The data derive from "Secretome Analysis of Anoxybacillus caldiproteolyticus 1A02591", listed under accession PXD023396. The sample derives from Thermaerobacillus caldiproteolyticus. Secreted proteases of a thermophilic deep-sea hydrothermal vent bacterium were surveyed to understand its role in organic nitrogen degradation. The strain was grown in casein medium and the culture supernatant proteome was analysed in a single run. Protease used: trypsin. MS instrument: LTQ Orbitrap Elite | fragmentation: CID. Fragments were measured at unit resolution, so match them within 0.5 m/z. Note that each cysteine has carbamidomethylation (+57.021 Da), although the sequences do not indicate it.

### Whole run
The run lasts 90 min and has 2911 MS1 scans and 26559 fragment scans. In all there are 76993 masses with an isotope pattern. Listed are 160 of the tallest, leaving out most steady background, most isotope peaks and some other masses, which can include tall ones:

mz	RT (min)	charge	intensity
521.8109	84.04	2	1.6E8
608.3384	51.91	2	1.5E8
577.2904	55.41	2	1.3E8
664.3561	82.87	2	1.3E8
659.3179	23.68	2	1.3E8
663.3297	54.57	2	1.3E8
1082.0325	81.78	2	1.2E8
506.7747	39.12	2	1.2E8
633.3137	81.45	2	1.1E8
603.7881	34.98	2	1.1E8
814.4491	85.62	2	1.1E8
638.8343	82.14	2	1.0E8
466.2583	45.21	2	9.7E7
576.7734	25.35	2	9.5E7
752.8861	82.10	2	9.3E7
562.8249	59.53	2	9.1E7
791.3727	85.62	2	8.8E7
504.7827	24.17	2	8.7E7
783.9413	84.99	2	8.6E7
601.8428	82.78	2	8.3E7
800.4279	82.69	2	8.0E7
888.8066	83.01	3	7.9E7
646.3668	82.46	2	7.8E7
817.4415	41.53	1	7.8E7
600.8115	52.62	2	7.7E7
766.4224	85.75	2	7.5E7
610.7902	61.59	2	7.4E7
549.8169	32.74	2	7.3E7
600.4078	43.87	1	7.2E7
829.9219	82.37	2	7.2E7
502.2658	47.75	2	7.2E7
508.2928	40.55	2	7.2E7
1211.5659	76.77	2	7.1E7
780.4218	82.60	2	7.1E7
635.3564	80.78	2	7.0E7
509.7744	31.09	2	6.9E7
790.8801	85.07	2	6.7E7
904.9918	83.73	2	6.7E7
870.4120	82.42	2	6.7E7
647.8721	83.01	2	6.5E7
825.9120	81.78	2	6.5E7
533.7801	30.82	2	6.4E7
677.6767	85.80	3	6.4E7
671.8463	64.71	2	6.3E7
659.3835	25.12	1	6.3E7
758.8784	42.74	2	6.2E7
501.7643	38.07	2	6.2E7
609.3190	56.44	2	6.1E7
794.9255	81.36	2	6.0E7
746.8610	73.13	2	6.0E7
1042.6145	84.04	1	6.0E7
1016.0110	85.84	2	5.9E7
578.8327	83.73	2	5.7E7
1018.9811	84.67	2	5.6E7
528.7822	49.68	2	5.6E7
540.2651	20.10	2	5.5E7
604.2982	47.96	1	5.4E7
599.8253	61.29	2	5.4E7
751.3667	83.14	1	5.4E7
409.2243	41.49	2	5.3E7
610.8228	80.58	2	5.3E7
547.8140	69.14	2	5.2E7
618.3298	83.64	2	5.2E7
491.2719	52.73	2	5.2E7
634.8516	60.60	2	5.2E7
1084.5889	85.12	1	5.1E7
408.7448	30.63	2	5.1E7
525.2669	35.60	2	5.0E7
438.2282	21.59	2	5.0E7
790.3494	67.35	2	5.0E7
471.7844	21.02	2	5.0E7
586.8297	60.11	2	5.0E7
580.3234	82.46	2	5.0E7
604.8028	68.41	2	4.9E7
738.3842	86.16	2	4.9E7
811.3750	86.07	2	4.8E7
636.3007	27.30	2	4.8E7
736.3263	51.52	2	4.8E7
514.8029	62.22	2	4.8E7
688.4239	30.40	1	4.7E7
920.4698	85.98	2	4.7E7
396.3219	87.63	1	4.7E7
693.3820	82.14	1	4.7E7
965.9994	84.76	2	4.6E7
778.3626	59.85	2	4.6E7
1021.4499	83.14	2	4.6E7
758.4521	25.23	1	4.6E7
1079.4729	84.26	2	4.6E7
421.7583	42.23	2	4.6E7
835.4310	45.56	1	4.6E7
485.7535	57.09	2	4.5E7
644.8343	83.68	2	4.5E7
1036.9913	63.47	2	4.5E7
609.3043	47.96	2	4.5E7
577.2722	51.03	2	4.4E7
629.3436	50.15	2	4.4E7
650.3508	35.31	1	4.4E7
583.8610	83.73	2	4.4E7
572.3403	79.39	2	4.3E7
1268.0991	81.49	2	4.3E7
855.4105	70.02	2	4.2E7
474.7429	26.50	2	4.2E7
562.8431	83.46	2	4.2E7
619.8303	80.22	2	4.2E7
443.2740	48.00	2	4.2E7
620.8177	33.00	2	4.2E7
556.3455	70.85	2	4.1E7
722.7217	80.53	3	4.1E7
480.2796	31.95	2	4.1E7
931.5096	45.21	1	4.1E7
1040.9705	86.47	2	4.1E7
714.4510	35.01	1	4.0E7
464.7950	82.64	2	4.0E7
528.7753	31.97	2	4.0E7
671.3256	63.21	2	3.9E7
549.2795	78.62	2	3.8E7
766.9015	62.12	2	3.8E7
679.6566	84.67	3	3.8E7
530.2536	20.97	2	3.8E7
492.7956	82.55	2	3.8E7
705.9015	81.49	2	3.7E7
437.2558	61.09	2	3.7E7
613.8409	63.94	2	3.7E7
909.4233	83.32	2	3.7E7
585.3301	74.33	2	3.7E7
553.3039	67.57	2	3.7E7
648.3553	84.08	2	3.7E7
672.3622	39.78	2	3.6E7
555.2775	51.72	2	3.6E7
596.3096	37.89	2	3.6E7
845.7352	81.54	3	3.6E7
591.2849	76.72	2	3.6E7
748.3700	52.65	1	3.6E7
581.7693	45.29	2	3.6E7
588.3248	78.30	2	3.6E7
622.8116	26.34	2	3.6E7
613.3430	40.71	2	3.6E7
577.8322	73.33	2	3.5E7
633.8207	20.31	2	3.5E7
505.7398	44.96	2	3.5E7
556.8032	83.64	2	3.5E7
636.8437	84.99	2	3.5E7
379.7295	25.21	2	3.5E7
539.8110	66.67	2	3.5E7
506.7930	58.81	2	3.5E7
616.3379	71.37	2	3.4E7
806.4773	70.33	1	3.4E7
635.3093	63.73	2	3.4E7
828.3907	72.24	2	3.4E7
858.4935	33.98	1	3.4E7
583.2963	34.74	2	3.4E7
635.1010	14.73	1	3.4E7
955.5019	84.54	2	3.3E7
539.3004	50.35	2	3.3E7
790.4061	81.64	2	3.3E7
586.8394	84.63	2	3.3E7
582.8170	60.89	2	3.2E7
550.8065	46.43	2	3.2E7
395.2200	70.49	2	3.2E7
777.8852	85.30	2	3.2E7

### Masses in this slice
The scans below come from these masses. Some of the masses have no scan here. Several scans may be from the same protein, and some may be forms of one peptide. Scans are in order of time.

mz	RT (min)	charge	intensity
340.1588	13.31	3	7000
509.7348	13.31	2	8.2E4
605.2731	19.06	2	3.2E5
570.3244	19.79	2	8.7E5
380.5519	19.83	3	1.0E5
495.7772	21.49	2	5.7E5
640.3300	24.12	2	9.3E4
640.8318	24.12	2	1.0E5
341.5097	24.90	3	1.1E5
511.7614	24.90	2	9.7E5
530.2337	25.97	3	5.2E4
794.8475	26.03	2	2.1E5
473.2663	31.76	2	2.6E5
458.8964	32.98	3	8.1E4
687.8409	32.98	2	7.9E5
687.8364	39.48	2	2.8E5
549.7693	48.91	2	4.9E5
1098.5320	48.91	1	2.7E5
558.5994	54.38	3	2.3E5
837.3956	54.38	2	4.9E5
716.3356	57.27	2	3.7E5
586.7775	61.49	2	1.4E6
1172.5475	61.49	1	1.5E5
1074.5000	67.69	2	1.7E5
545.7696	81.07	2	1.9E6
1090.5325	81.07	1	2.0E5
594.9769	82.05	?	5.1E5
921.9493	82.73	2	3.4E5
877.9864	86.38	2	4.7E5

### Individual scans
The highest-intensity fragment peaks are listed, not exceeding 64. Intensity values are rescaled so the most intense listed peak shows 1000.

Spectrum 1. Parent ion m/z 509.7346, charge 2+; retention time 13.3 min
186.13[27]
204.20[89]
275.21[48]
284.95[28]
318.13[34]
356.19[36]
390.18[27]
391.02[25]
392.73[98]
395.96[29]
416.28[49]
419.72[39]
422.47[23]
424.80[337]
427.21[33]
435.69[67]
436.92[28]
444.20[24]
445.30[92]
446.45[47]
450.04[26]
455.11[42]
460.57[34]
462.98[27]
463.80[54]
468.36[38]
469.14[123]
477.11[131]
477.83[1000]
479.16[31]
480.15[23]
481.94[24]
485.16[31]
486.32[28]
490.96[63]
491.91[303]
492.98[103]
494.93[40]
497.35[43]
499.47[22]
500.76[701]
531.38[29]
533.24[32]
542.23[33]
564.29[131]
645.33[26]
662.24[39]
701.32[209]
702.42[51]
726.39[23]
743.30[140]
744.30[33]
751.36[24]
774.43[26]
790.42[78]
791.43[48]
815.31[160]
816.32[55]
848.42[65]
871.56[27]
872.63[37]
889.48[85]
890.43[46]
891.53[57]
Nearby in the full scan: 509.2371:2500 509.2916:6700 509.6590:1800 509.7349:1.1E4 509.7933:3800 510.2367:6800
Labelled peaks: 204.20 [y2], 390.18 [y4], 477.11 [y5], 564.29 [y6], 701.32 [y7], 848.42 [y8], 424.80 [y8 2+], 318.13 [b3], 542.23 [b5], 815.31 [b8], 186.13 [y2-H2O], 427.21 [a4], 500.76 [p-H2O 2+], 702.42 [y7 isotope], 816.32 [b8 isotope]
Candidate: GIM[Oxidation]HSSGEGK
Conf.: 99%

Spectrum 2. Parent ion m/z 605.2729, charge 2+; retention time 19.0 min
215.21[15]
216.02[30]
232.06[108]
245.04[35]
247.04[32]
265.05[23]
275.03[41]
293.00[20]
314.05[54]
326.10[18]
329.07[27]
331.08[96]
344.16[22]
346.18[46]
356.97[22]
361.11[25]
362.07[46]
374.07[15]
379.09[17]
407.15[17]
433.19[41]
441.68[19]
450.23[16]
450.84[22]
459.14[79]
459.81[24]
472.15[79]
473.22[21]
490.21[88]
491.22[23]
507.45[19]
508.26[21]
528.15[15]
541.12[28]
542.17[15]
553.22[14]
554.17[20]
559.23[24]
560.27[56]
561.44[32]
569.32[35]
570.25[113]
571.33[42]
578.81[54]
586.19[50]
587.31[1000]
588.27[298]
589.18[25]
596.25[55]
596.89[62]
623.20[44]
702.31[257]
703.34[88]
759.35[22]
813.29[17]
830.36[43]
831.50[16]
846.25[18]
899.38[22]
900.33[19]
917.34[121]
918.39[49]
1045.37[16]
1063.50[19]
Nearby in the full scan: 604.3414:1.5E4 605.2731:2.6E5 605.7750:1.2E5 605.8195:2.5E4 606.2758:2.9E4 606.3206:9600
Labelled peaks: 346.18 [y3], 433.19 [y4], 490.21 [y5], 587.31 [y6], 702.31 [y7], 830.36 [y8], 459.14 [y9 2+], 293.00 [b2], 508.26 [b4], 623.20 [b5], 329.07 [y3-NH3], 472.15 [y5-H2O], 569.32 [y6-H2O], 570.25 [y6-NH3], 899.38 [y9-H2O], 362.07 [b3-H2O], 759.35 [b7-H2O], 846.25 [b8-H2O], 1045.37 [b10-H2O], 265.05 [a2], 917.34 [y9 or b9-H2O], 596.25 [p-H2O 2+], 571.33 [y6-NH3 isotope], 588.27 [y6 isotope], 703.34 [y7 isotope], 831.50 [y8 isotope]
Candidate: EYSQDPGSAQK
Conf.: 99%

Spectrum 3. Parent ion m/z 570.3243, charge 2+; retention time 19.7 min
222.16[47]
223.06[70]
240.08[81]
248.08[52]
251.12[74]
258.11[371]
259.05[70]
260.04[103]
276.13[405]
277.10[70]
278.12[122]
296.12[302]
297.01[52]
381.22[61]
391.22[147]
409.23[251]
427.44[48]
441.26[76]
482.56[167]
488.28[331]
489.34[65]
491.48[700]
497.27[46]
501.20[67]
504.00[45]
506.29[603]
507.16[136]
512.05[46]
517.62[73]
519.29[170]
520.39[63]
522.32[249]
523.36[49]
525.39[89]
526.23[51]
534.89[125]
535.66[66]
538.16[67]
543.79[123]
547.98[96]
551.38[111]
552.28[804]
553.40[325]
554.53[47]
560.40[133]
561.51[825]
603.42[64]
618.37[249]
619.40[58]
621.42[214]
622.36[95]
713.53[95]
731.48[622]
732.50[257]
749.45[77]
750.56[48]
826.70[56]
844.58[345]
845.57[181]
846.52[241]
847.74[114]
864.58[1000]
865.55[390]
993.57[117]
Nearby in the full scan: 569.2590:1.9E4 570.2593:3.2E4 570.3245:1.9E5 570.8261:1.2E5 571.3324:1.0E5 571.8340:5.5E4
Labelled peaks: 276.13 [y2], 519.29 [y4], 618.37 [y5], 731.48 [y6], 844.58 [y7], 491.48 [y8 2+], 534.89 [y9 2+], 296.12 [b3], 409.23 [b4], 522.32 [b5], 621.42 [b6], 749.45 [b7], 864.58 [b8], 993.57 [b9], 501.20 [y4-H2O], 713.53 [y6-H2O], 278.12 [b3-H2O], 603.42 [b6-H2O], 846.52 [b8-H2O], 381.22 [a4], 391.22 [y3 or b4-H2O], 561.51 [p-H2O 2+], 520.39 [y4 isotope], 523.36 [b5 isotope], 619.40 [y5 isotope], 622.36 [b6 isotope], 750.56 [b7 isotope], 845.57 [y7 isotope], 865.55 [b8 isotope]
Candidate: ASHILVKDEK
Conf.: 99%

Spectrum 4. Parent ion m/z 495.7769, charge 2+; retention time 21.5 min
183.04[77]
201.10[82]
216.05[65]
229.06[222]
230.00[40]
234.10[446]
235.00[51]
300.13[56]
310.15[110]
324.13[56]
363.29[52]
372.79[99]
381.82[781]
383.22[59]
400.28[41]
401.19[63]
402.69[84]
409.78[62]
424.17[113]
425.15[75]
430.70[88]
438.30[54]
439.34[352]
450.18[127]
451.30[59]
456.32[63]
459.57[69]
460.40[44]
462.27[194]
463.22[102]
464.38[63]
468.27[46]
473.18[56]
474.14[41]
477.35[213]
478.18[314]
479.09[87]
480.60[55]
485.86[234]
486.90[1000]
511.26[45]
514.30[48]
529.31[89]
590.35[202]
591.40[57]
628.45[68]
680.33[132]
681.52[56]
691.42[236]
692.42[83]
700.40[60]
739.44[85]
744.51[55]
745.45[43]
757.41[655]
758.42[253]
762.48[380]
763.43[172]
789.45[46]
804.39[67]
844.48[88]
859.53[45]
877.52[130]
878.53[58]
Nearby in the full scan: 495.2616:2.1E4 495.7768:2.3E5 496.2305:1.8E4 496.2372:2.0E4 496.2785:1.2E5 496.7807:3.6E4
Labelled peaks: 234.10 [y2], 363.29 [y3], 462.27 [y4], 590.35 [y5], 691.42 [y6], 762.48 [y7], 381.82 [y7 2+], 877.52 [y8], 439.34 [y8 2+], 229.06 [b2], 300.13 [b3], 401.19 [b4], 529.31 [b5], 628.45 [b6], 757.41 [b7], 844.48 [b8], 744.51 [y7-H2O], 859.53 [y8-H2O], 383.22 [b4-H2O], 511.26 [b5-H2O], 739.44 [b7-H2O], 201.10 [a2], 486.90 [p-H2O 2+], 591.40 [y5 isotope], 692.42 [y6 isotope], 758.42 [b7 isotope], 763.43 [y7 isotope], 878.53 [y8 isotope]
Candidate: LDATKVESK
Conf.: 99%

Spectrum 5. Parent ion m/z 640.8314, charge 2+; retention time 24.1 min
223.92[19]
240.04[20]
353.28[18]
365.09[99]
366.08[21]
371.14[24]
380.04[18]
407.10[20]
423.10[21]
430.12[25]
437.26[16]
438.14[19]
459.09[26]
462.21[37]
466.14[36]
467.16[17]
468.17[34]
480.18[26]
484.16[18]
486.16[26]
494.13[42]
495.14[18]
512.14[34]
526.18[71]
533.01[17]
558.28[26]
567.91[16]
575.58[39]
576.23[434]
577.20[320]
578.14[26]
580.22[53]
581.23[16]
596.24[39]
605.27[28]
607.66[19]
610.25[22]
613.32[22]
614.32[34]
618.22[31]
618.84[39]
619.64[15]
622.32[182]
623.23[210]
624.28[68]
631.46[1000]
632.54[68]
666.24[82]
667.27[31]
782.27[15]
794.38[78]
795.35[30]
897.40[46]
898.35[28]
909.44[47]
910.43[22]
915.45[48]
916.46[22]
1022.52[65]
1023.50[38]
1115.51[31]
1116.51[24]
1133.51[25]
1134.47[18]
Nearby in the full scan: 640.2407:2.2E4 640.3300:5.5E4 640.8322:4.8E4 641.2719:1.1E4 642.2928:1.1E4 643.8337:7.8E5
Labelled peaks: 365.09 [y3], 480.18 [y4], 666.24 [y6], 794.38 [y7], 909.44 [y8], 1022.52 [y9], 576.23 [y10 2+], 371.14 [b3], 486.16 [b4], 614.32 [b5], 915.45 [b8], 1133.51 [b10], 462.21 [y4-H2O], 468.17 [b4-H2O], 596.24 [b5-H2O], 897.40 [b8-H2O], 1115.51 [b10-H2O], 631.46 [p-H2O 2+], 366.08 [y3 isotope], 667.27 [y6 isotope], 795.35 [y7 isotope], 910.43 [y8 isotope], 916.46 [b8 isotope], 1023.50 [y9 isotope], 1134.47 [b10 isotope]
Candidate: EKLDKGEDFAK via the M+1 peak
Conf.: 99%

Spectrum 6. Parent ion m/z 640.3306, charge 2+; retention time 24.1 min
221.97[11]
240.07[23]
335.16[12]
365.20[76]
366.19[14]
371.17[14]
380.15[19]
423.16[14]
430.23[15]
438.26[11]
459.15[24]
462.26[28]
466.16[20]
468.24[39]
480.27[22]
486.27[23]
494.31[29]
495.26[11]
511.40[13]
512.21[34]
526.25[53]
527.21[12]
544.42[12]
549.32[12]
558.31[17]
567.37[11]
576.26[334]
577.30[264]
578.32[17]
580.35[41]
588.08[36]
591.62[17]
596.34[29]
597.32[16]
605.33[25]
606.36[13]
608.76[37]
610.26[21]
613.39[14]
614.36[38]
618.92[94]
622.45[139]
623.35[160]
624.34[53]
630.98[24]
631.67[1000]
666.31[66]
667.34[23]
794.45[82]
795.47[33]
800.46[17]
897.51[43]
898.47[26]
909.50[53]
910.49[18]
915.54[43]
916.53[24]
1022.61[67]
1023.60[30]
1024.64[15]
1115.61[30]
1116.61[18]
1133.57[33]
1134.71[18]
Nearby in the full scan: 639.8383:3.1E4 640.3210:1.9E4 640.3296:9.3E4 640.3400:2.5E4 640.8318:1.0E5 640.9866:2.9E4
Labelled peaks: 365.20 [y3], 480.27 [y4], 666.31 [y6], 794.45 [y7], 909.50 [y8], 1022.61 [y9], 576.26 [y10 2+], 486.27 [b4], 614.36 [b5], 800.46 [b7], 915.54 [b8], 462.26 [y4-H2O], 240.07 [b2-H2O], 468.24 [b4-H2O], 596.34 [b5-H2O], 897.51 [b8-H2O], 1115.61 [b10-H2O], 631.67 [p-H2O 2+], 366.19 [y3 isotope], 667.34 [y6 isotope], 795.47 [y7 isotope], 910.49 [y8 isotope], 916.53 [b8 isotope], 1023.60 [y9 isotope]
Candidate: EKLDKGEDFAK
Conf.: 99%

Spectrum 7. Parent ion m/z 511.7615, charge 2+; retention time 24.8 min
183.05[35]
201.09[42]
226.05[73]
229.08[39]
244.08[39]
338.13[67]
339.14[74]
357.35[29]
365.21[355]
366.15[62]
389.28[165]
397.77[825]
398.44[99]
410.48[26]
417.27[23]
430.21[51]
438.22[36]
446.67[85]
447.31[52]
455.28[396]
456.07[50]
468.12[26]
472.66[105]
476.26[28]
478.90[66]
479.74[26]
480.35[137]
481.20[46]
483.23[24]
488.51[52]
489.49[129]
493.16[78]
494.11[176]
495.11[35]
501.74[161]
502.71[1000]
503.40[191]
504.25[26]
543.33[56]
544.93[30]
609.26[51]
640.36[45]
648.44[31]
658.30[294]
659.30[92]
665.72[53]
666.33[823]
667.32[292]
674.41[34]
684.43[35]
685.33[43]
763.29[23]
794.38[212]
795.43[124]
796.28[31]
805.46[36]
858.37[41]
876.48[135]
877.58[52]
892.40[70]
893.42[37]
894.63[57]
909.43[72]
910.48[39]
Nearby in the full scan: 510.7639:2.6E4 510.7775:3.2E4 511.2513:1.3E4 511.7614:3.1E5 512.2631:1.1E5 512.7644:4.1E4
Compared with scan 6, the neutral mass is about 257.14 Da lighter. The peaks in common include scan 6's y3, y4, y6, y7 and y8. Shifted by that mass: scan 6's b4 to 229.08 (b2 here), b5 to 357.35 (b3 here), b7 to 543.33 (b5 here), b8 to 658.30 (b6 here).
Labelled peaks: 365.21 [y3], 480.35 [y4], 609.26 [y5], 666.33 [y6], 794.38 [y7], 397.77 [y7 2+], 909.43 [y8], 455.28 [y8 2+], 229.08 [b2], 357.35 [b3], 543.33 [b5], 658.30 [b6], 805.46 [b7], 876.48 [b8], 892.40 [y8-NH3], 339.14 [b3-H2O], 640.36 [b6-H2O], 858.37 [b8-H2O], 502.71 [p-H2O 2+], 366.15 [y3 isotope], 481.20 [y4 isotope], 659.30 [b6 isotope], 667.32 [y6 isotope], 795.43 [y7 isotope], 877.58 [b8 isotope], 893.42 [y8-NH3 isotope], 910.48 [y8 isotope]
Candidate: LDKGEDFAK
Conf.: 99%

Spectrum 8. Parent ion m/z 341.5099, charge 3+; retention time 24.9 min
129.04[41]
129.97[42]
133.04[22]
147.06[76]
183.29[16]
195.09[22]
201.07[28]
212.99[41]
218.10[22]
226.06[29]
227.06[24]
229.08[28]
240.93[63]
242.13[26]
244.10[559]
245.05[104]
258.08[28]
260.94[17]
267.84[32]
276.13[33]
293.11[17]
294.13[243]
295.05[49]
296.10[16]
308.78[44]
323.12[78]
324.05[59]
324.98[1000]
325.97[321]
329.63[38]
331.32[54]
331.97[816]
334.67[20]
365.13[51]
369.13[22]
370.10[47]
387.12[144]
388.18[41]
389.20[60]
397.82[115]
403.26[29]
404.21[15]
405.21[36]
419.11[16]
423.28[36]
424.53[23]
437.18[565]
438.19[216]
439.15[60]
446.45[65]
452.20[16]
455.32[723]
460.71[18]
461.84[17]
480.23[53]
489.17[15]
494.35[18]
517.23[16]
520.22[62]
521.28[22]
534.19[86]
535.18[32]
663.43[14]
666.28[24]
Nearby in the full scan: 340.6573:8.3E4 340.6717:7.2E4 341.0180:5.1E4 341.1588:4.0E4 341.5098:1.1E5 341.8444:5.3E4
The same neutral mass as scan 7, in a different charge state and at about the same time. The peaks in common include scan 7's b2, y3, y4, y6, y7 2+ and y8 2+.
Labelled peaks: 147.06 [y1], 218.10 [y2], 365.13 [y3], 480.23 [y4], 666.28 [y6], 397.82 [y7 2+], 455.32 [y8 2+], 229.08 [b2]
Candidate: LDKGEDFAK
Conf.: 99%

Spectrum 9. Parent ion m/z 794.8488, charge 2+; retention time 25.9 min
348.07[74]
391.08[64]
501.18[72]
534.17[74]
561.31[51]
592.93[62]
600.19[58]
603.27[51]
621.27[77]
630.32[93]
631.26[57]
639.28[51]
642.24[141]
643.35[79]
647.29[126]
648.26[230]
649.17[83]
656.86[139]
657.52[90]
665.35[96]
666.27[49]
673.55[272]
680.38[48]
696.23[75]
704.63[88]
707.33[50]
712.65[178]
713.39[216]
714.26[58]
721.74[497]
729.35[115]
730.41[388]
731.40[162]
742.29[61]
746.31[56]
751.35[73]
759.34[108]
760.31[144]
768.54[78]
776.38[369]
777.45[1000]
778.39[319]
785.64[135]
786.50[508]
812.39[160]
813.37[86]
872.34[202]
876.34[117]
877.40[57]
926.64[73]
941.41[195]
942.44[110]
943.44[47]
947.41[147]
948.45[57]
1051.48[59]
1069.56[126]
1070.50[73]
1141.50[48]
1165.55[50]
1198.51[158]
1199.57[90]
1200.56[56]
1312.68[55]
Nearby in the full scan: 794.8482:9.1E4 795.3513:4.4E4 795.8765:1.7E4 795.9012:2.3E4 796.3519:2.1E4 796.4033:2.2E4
Labelled peaks: 648.26 [y5], 777.45 [y6], 876.34 [y7], 947.41 [y8], 1141.50 [y10], 1198.51 [y11], 673.55 [y12 2+], 391.08 [b3], 642.24 [b6], 713.39 [b7], 812.39 [b8], 941.41 [b9], 1069.56 [b10], 1312.68 [b12], 656.86 [b12 2+], 721.74 [b13 2+], 630.32 [y5-H2O], 759.34 [y6-H2O], 760.31 [y6-NH3], 696.23 [b7-NH3], 1051.48 [b10-H2O], 1165.55 [b11-H2O], 785.64 [p-H2O 2+], 643.35 [b6 isotope], 649.17 [y5 isotope], 714.26 [b7 isotope], 778.39 [y6 isotope], 813.37 [b8 isotope], 877.40 [y7 isotope], 942.44 [b9 isotope], 948.45 [y8 isotope], 1070.50 [b10 isotope], 1199.57 [y11 isotope]
Candidate: NEFGGHAVEKNEEE
Conf.: 99%

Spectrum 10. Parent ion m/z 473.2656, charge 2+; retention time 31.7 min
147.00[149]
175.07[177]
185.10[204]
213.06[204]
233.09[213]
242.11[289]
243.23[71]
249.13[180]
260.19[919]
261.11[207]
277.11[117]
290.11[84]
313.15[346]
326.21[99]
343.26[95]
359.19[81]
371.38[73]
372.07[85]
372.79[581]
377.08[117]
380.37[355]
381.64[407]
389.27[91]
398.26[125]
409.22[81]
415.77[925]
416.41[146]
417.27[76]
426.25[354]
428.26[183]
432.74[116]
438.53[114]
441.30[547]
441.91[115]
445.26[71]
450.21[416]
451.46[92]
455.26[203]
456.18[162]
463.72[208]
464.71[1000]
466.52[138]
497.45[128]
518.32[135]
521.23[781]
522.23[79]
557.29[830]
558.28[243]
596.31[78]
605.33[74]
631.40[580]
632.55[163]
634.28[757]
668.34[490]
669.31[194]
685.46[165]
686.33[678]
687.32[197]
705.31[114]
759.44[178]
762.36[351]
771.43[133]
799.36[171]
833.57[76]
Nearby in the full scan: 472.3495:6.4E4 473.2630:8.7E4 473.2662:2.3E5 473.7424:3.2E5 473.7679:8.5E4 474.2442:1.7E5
Labelled peaks: 147.00 [y1], 260.19 [y2], 389.27 [y3], 518.32 [y4], 631.40 [y5], 759.44 [y6], 380.37 [y6 2+], 415.77 [y7 2+], 428.26 [b4], 557.29 [b5], 686.33 [b6], 799.36 [b7], 242.11 [y2-H2O], 668.34 [b6-H2O], 558.28 [b5 isotope], 632.55 [y5 isotope], 687.32 [b6 isotope]
Candidate: DAKLEEIK
Conf.: 99%

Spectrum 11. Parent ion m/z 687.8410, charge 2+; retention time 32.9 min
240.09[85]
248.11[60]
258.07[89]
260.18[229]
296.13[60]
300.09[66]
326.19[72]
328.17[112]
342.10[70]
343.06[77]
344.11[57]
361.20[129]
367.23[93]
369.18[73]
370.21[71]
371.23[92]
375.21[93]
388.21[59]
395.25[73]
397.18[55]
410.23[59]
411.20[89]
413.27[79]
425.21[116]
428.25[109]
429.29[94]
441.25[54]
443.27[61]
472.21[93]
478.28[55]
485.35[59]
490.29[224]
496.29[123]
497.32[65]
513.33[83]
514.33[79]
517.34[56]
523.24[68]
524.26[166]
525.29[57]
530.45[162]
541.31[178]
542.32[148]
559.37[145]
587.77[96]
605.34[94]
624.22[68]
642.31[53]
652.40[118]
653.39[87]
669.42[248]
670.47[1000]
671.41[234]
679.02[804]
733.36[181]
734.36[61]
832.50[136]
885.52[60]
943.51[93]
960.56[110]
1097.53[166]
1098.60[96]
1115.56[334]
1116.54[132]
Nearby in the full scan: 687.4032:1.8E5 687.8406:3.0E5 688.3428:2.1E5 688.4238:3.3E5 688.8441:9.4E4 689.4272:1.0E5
Labelled peaks: 260.18 [y2], 375.21 [y3], 490.29 [y4], 605.34 [y5], 733.36 [y6], 367.23 [y6 2+], 832.50 [y7], 960.56 [y8], 530.45 [y9 2+], 587.77 [y10 2+], 642.31 [b6], 885.52 [b8], 443.27 [b8 2+], 1115.56 [b10], 943.51 [y8-NH3], 397.18 [b4-H2O], 1097.53 [b10-H2O], 679.02 [p-H2O 2+], 734.36 [y6 isotope], 1098.60 [b10-H2O isotope], 1116.54 [b10 isotope]
Candidate: EADVQVKDDDLK
Conf.: 99%

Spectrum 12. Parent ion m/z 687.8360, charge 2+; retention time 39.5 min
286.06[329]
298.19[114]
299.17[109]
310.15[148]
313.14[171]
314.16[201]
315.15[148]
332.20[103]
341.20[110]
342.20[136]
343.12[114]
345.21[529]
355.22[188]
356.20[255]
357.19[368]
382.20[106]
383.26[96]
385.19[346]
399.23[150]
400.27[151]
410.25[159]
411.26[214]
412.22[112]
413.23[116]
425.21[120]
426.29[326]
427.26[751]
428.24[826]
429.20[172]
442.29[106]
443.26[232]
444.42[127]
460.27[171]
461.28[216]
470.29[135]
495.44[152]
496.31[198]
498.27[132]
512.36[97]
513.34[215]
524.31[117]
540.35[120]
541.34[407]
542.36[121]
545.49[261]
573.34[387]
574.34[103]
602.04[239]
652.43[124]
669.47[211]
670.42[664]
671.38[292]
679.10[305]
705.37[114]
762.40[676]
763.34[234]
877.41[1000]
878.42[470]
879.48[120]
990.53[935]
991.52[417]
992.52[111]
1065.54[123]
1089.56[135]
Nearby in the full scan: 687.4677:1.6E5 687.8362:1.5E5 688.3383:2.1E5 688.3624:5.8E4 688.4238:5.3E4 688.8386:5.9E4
Labelled peaks: 310.15 [y2], 705.37 [y6], 762.40 [y7], 877.41 [y8], 990.53 [y9], 1089.56 [y10], 545.49 [y10 2+], 602.04 [y11 2+], 286.06 [b3], 385.19 [b4], 498.27 [b5], 670.42 [b7], 1065.54 [b11], 652.43 [b7-H2O], 470.29 [a5], 679.10 [p-H2O 2+], 671.38 [b7 isotope], 763.34 [y7 isotope], 878.42 [y8 isotope], 991.52 [y9 isotope]
Candidate: GDIVIDGGNSHYK
Conf.: 99%

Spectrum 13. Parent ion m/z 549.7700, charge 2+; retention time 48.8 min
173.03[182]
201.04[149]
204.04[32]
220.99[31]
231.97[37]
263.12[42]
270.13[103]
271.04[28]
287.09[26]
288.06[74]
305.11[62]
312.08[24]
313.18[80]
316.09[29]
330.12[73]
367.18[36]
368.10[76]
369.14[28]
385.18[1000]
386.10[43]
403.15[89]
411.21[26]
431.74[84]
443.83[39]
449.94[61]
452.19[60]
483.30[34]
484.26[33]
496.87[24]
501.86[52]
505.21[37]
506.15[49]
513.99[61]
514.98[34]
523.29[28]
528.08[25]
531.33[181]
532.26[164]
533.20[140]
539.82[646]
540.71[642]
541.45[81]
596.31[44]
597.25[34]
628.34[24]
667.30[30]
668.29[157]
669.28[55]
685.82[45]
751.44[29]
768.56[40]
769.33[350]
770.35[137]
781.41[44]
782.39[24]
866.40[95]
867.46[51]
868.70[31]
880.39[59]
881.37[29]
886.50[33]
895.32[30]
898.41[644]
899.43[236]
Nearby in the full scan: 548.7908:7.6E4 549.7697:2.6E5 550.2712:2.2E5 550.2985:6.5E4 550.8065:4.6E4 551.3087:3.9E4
Labelled peaks: 204.04 [y2], 305.11 [y3], 452.19 [y4], 668.29 [y6], 769.33 [y7], 385.18 [y7 2+], 898.41 [y8], 201.04 [b2], 330.12 [b3], 895.32 [b8], 287.09 [y3-H2O], 880.39 [y8-H2O], 312.08 [b3-H2O], 173.03 [a2], 403.15 [a4], 669.28 [y6 isotope], 770.35 [y7 isotope], 899.43 [y8 isotope]
Candidate: SLETDTFTGK
Conf.: 99%

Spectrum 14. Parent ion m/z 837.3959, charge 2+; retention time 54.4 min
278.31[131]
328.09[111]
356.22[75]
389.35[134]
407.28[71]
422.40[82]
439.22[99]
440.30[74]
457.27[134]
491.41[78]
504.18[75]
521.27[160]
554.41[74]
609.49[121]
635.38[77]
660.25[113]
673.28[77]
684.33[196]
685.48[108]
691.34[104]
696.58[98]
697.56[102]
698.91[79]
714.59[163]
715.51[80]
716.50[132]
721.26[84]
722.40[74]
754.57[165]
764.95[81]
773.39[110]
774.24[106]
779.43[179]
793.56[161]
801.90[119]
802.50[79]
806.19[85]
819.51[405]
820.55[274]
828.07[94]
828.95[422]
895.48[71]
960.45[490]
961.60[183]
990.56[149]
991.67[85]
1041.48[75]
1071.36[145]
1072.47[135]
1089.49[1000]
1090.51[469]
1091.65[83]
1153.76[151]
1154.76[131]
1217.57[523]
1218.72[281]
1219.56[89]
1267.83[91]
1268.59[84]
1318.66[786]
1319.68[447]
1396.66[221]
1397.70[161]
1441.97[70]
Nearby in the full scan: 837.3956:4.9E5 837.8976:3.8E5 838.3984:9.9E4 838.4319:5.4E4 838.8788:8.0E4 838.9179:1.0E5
Labelled peaks: 278.31 [y2], 407.28 [y3], 521.27 [y4], 684.33 [y5], 960.45 [y7], 1089.49 [y8], 1217.57 [y9], 609.49 [y9 2+], 1318.66 [y10], 716.50 [y11 2+], 773.39 [y12 2+], 801.90 [y13 2+], 356.22 [b4], 457.27 [b5], 422.40 [b8 2+], 990.56 [b9], 1396.66 [b12], 698.91 [b12 2+], 504.18 [y4-NH3], 439.22 [b5-H2O], 685.48 [y5 isotope], 961.60 [y7 isotope], 991.67 [b9 isotope], 1090.51 [y8 isotope], 1218.72 [y9 isotope], 1319.68 [y10 isotope], 1397.70 [b12 isotope]
Candidate: AGNITKEEFYNEMK
Conf.: 99%

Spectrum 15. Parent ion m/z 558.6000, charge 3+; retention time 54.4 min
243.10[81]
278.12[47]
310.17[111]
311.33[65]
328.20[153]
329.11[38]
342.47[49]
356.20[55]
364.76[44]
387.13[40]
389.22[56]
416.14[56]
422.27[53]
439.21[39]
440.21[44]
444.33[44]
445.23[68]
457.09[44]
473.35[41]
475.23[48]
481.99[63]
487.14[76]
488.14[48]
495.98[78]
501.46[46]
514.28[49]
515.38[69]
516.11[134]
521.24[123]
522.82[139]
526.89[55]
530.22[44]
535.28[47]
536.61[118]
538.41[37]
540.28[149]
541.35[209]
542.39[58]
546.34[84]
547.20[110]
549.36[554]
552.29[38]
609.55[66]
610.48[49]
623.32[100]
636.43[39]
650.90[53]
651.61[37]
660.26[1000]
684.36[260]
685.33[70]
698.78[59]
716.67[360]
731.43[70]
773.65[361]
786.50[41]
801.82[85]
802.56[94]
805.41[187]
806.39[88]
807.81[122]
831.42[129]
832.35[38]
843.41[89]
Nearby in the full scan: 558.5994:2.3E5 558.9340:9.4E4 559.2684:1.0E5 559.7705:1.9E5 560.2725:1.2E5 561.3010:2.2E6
The same neutral mass as scan 14, at another charge and at about the same time. The peaks in common include that scan's b8 2+, b12 2+, y2, y4, y5, y11 2+, y12 2+ and y13 2+.
Labelled peaks: 278.12 [y2], 521.24 [y4], 684.36 [y5], 831.42 [y6], 660.26 [y10 2+], 716.67 [y11 2+], 773.65 [y12 2+], 516.11 [y12 3+], 801.82 [y13 2+], 243.10 [b3], 356.20 [b4], 843.41 [b8], 422.27 [b8 2+], 698.78 [b12 2+], 389.22 [y3-H2O], 439.21 [b5-H2O], 328.20 [a4], 685.33 [y5 isotope], 832.35 [y6 isotope]
Candidate: AGNITKEEFYNEMK
Conf.: 99%

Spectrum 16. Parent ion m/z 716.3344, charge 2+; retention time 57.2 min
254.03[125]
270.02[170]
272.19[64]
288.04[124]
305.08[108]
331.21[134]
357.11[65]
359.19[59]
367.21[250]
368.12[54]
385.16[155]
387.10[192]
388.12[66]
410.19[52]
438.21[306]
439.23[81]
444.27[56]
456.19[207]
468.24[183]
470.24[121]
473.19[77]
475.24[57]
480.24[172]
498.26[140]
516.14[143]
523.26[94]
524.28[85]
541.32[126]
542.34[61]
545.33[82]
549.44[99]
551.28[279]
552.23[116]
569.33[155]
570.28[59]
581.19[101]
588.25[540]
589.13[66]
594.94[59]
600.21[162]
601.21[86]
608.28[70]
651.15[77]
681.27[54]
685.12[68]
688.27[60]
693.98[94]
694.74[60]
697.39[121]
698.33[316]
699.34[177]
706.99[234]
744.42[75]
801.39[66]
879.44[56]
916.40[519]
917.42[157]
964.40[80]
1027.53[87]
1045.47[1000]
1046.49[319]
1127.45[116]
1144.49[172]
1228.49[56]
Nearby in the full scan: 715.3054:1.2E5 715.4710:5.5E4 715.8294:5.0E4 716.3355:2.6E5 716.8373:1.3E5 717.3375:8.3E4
Labelled peaks: 305.08 [y3], 468.24 [y4], 581.19 [y5], 744.42 [y6], 801.39 [y7], 916.40 [y8], 1045.47 [y9], 523.26 [y9 2+], 1144.49 [y10], 608.28 [y11 2+], 288.04 [b3], 387.10 [b4], 516.14 [b5], 688.27 [b7], 964.40 [b9], 1127.45 [b10], 1228.49 [b11], 270.02 [b3-H2O], 498.26 [b5-H2O], 359.19 [a4], 388.12 [b4 isotope], 917.42 [y8 isotope], 1046.49 [y9 isotope]
Candidate: DTAVEN[Deamidated]GYLYTGK
Conf.: 99%

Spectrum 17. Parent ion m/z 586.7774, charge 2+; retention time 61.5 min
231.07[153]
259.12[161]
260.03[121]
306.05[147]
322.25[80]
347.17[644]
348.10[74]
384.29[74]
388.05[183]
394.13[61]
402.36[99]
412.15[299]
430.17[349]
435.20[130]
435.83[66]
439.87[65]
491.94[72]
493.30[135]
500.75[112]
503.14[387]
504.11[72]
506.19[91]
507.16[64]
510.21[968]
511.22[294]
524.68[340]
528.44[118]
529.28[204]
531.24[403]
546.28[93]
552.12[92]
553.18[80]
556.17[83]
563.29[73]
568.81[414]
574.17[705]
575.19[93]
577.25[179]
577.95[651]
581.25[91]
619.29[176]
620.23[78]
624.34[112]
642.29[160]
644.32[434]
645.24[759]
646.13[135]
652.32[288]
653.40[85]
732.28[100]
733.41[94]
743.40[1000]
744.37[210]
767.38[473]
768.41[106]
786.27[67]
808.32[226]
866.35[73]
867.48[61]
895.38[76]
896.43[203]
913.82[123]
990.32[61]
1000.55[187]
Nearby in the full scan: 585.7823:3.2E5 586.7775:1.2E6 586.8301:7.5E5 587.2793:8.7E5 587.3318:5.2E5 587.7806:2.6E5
Labelled peaks: 347.17 [y3], 510.21 [y4], 581.25 [y5], 652.32 [y6], 767.38 [y7], 384.29 [y7 2+], 896.43 [y8], 563.29 [y5-H2O], 439.87 [y8-H2O 2+], 259.12 [b2-H2O], 388.05 [b3-H2O], 503.14 [b4-H2O], 574.17 [b5-H2O], 645.24 [b6-H2O], 808.32 [b7-H2O], 895.38 [b8-H2O], 493.30 [y4-NH3 or a4], 577.95 [p-H2O 2+], 511.22 [y4 isotope], 575.19 [b5-H2O isotope], 646.13 [b6-H2O isotope], 653.40 [y6 isotope], 768.41 [y7 isotope]
Candidate: EFEDAAYSLK
Conf.: 99%

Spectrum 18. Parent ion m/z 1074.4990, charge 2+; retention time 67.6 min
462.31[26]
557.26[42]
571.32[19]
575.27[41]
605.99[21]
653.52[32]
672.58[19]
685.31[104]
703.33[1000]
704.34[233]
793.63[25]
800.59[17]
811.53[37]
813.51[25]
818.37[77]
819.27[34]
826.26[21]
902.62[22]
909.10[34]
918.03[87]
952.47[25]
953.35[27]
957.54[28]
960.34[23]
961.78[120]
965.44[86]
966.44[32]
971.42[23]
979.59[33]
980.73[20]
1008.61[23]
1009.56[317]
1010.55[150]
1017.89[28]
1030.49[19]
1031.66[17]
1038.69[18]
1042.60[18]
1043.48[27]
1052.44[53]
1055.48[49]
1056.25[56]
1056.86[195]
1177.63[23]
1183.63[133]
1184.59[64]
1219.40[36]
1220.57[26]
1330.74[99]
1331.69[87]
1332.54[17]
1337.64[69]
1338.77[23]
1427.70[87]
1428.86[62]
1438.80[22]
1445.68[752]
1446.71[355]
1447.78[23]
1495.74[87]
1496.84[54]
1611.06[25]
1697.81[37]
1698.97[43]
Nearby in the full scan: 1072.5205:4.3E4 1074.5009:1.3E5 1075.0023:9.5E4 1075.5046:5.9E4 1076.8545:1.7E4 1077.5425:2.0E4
Labelled peaks: none made
Candidate: unassigned

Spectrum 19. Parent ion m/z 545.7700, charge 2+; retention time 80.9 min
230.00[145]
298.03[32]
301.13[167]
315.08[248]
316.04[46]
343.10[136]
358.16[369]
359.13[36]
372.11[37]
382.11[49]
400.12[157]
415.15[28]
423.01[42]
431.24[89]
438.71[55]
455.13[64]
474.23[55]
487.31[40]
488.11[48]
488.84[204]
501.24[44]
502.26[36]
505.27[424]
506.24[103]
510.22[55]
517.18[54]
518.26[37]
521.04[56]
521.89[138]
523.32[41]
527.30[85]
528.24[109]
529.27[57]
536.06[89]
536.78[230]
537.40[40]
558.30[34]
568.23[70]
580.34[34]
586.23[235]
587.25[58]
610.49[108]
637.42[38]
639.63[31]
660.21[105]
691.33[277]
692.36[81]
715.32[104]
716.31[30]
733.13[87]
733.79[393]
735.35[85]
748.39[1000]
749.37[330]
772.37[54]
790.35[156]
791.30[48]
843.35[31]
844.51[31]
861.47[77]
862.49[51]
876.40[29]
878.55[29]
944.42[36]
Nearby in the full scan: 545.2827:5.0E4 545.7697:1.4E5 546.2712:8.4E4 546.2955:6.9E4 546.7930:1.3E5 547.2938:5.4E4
Labelled peaks: 301.13 [y3], 358.16 [y4], 505.27 [y5], 691.33 [y6], 748.39 [y7], 861.47 [y8], 431.24 [y8 2+], 488.84 [y9 2+], 517.18 [y10 2+], 230.00 [b3], 343.10 [b4], 400.12 [b5], 586.23 [b6], 790.35 [b8], 944.42 [b10], 382.11 [b5-H2O], 568.23 [b6-H2O], 715.32 [b7-H2O], 772.37 [b8-H2O], 315.08 [a4], 372.11 [a5], 536.78 [p-H2O 2+], 359.13 [y4 isotope], 506.24 [y5 isotope], 587.25 [b6 isotope], 692.36 [y6 isotope], 716.31 [b7-H2O isotope], 749.37 [y7 isotope], 791.30 [b8 isotope], 862.49 [y8 isotope]
Candidate: GGDLGWFGPGK
Conf.: 99%

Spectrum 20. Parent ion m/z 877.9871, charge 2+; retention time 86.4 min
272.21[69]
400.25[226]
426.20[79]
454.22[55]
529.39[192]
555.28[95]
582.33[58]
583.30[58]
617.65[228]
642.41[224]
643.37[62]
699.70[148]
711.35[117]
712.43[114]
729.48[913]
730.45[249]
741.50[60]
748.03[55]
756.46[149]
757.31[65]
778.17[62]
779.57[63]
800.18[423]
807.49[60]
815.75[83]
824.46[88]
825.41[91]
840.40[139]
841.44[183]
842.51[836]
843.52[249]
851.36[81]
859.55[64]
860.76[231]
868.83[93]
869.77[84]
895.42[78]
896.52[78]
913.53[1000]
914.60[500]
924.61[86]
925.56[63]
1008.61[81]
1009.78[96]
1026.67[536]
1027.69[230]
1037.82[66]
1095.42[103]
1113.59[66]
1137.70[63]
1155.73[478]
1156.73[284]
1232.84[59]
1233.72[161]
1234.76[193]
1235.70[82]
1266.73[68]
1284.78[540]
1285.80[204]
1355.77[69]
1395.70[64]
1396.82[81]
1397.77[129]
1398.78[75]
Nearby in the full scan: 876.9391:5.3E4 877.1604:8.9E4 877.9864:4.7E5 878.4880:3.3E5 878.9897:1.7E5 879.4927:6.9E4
Labelled peaks: 272.21 [y2], 400.25 [y3], 529.39 [y4], 642.41 [y5], 729.48 [y6], 1026.67 [y9], 1155.73 [y10], 1284.78 [y11], 1397.77 [y12], 699.70 [y12 2+], 756.46 [y13 2+], 800.18 [y14 2+], 1113.59 [b11], 1355.77 [b13], 1137.70 [y10-H2O], 1266.73 [y11-H2O], 454.22 [b5-NH3], 582.33 [b6-H2O], 583.30 [b6-NH3], 711.35 [b7-H2O], 824.46 [b8-H2O], 825.41 [b8-NH3], 895.42 [b9-H2O], 1008.61 [b10-H2O], 842.51 [b8 or y7], 913.53 [y8 or b9], 868.83 [p-H2O 2+], 643.37 [y5 isotope], 730.45 [y6 isotope], 1027.69 [y9 isotope], 1156.73 [y10 isotope], 1285.80 [y11 isotope], 1398.78 [y12 isotope]
Candidate: GVSNLEELALSLEKPR
Conf.: 99%

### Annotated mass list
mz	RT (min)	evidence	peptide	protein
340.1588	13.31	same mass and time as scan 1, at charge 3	GIM[Oxidation]HSSGEGK	6-phosphogluconate dehydrogenase (A0A7V9Z6L8)
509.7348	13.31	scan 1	GIM[Oxidation]HSSGEGK	6-phosphogluconate dehydrogenase (A0A7V9Z6L8)
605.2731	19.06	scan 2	EYSQDPGSAQK	prsA
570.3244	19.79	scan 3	ASHILVKDEK	prsA
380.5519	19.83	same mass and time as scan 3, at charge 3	ASHILVKDEK	prsA
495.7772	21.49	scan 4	LDATKVESK	prsA
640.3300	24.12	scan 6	EKLDKGEDFAK	prsA
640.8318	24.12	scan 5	EKLDKGEDFAK via the M+1 peak	prsA
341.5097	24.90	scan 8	LDKGEDFAK	prsA
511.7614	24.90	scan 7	LDKGEDFAK	prsA
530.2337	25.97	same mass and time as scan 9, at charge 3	NEFGGHAVEKNEEE	6-phosphogluconate dehydrogenase (A0A7V9Z6L8)
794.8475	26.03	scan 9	NEFGGHAVEKNEEE	6-phosphogluconate dehydrogenase (A0A7V9Z6L8)
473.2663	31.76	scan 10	DAKLEEIK	6-phosphogluconate dehydrogenase (A0A7V9Z6L8)
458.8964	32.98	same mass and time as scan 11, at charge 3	EADVQVKDDDLK	prsA
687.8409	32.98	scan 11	EADVQVKDDDLK	prsA
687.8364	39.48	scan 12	GDIVIDGGNSHYK	6-phosphogluconate dehydrogenase (A0A7V9Z6L8)
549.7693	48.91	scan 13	SLETDTFTGK	6-phosphogluconate dehydrogenase (A0A7V9Z6L8)
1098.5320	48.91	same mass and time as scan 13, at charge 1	SLETDTFTGK	6-phosphogluconate dehydrogenase (A0A7V9Z6L8)
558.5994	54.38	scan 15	AGNITKEEFYNEMK	prsA
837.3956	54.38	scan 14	AGNITKEEFYNEMK	prsA
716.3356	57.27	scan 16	DTAVEN[Deamidated]GYLYTGK	6-phosphogluconate dehydrogenase (A0A7V9Z6L8)
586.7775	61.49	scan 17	EFEDAAYSLK	prsA
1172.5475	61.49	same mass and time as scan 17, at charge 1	EFEDAAYSLK	prsA
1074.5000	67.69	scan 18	unknown	-
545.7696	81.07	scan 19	GGDLGWFGPGK	prsA
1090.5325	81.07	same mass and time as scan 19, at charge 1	GGDLGWFGPGK	prsA
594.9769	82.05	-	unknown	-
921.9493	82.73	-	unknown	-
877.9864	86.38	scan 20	GVSNLEELALSLEKPR	6-phosphogluconate dehydrogenase (A0A7V9Z6L8)

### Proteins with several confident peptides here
- Scans 1, 9, 10, 12, 13, 16 and 20: 7 peptides of 6-phosphogluconate dehydrogenase (HNR31_001646, A0A7V9Z6L8, Thermaerobacillus caldiproteolyticus). These scans cover residues 46-61, 86-98, 150-162, 228-245, 271-280 and 287-300 of its 300 residues.
- Scans 2, 3, 4, 5, 6, 7, 8, 11, 14, 15, 17 and 19: 9 peptides of Foldase protein PrsA (prsA, A0A7V9Z672, Thermaerobacillus caldiproteolyticus). These scans cover residues 32-45, 138-147, 154-164, 168-189, 193-202, 246-254 and 261-272 of its 277 residues.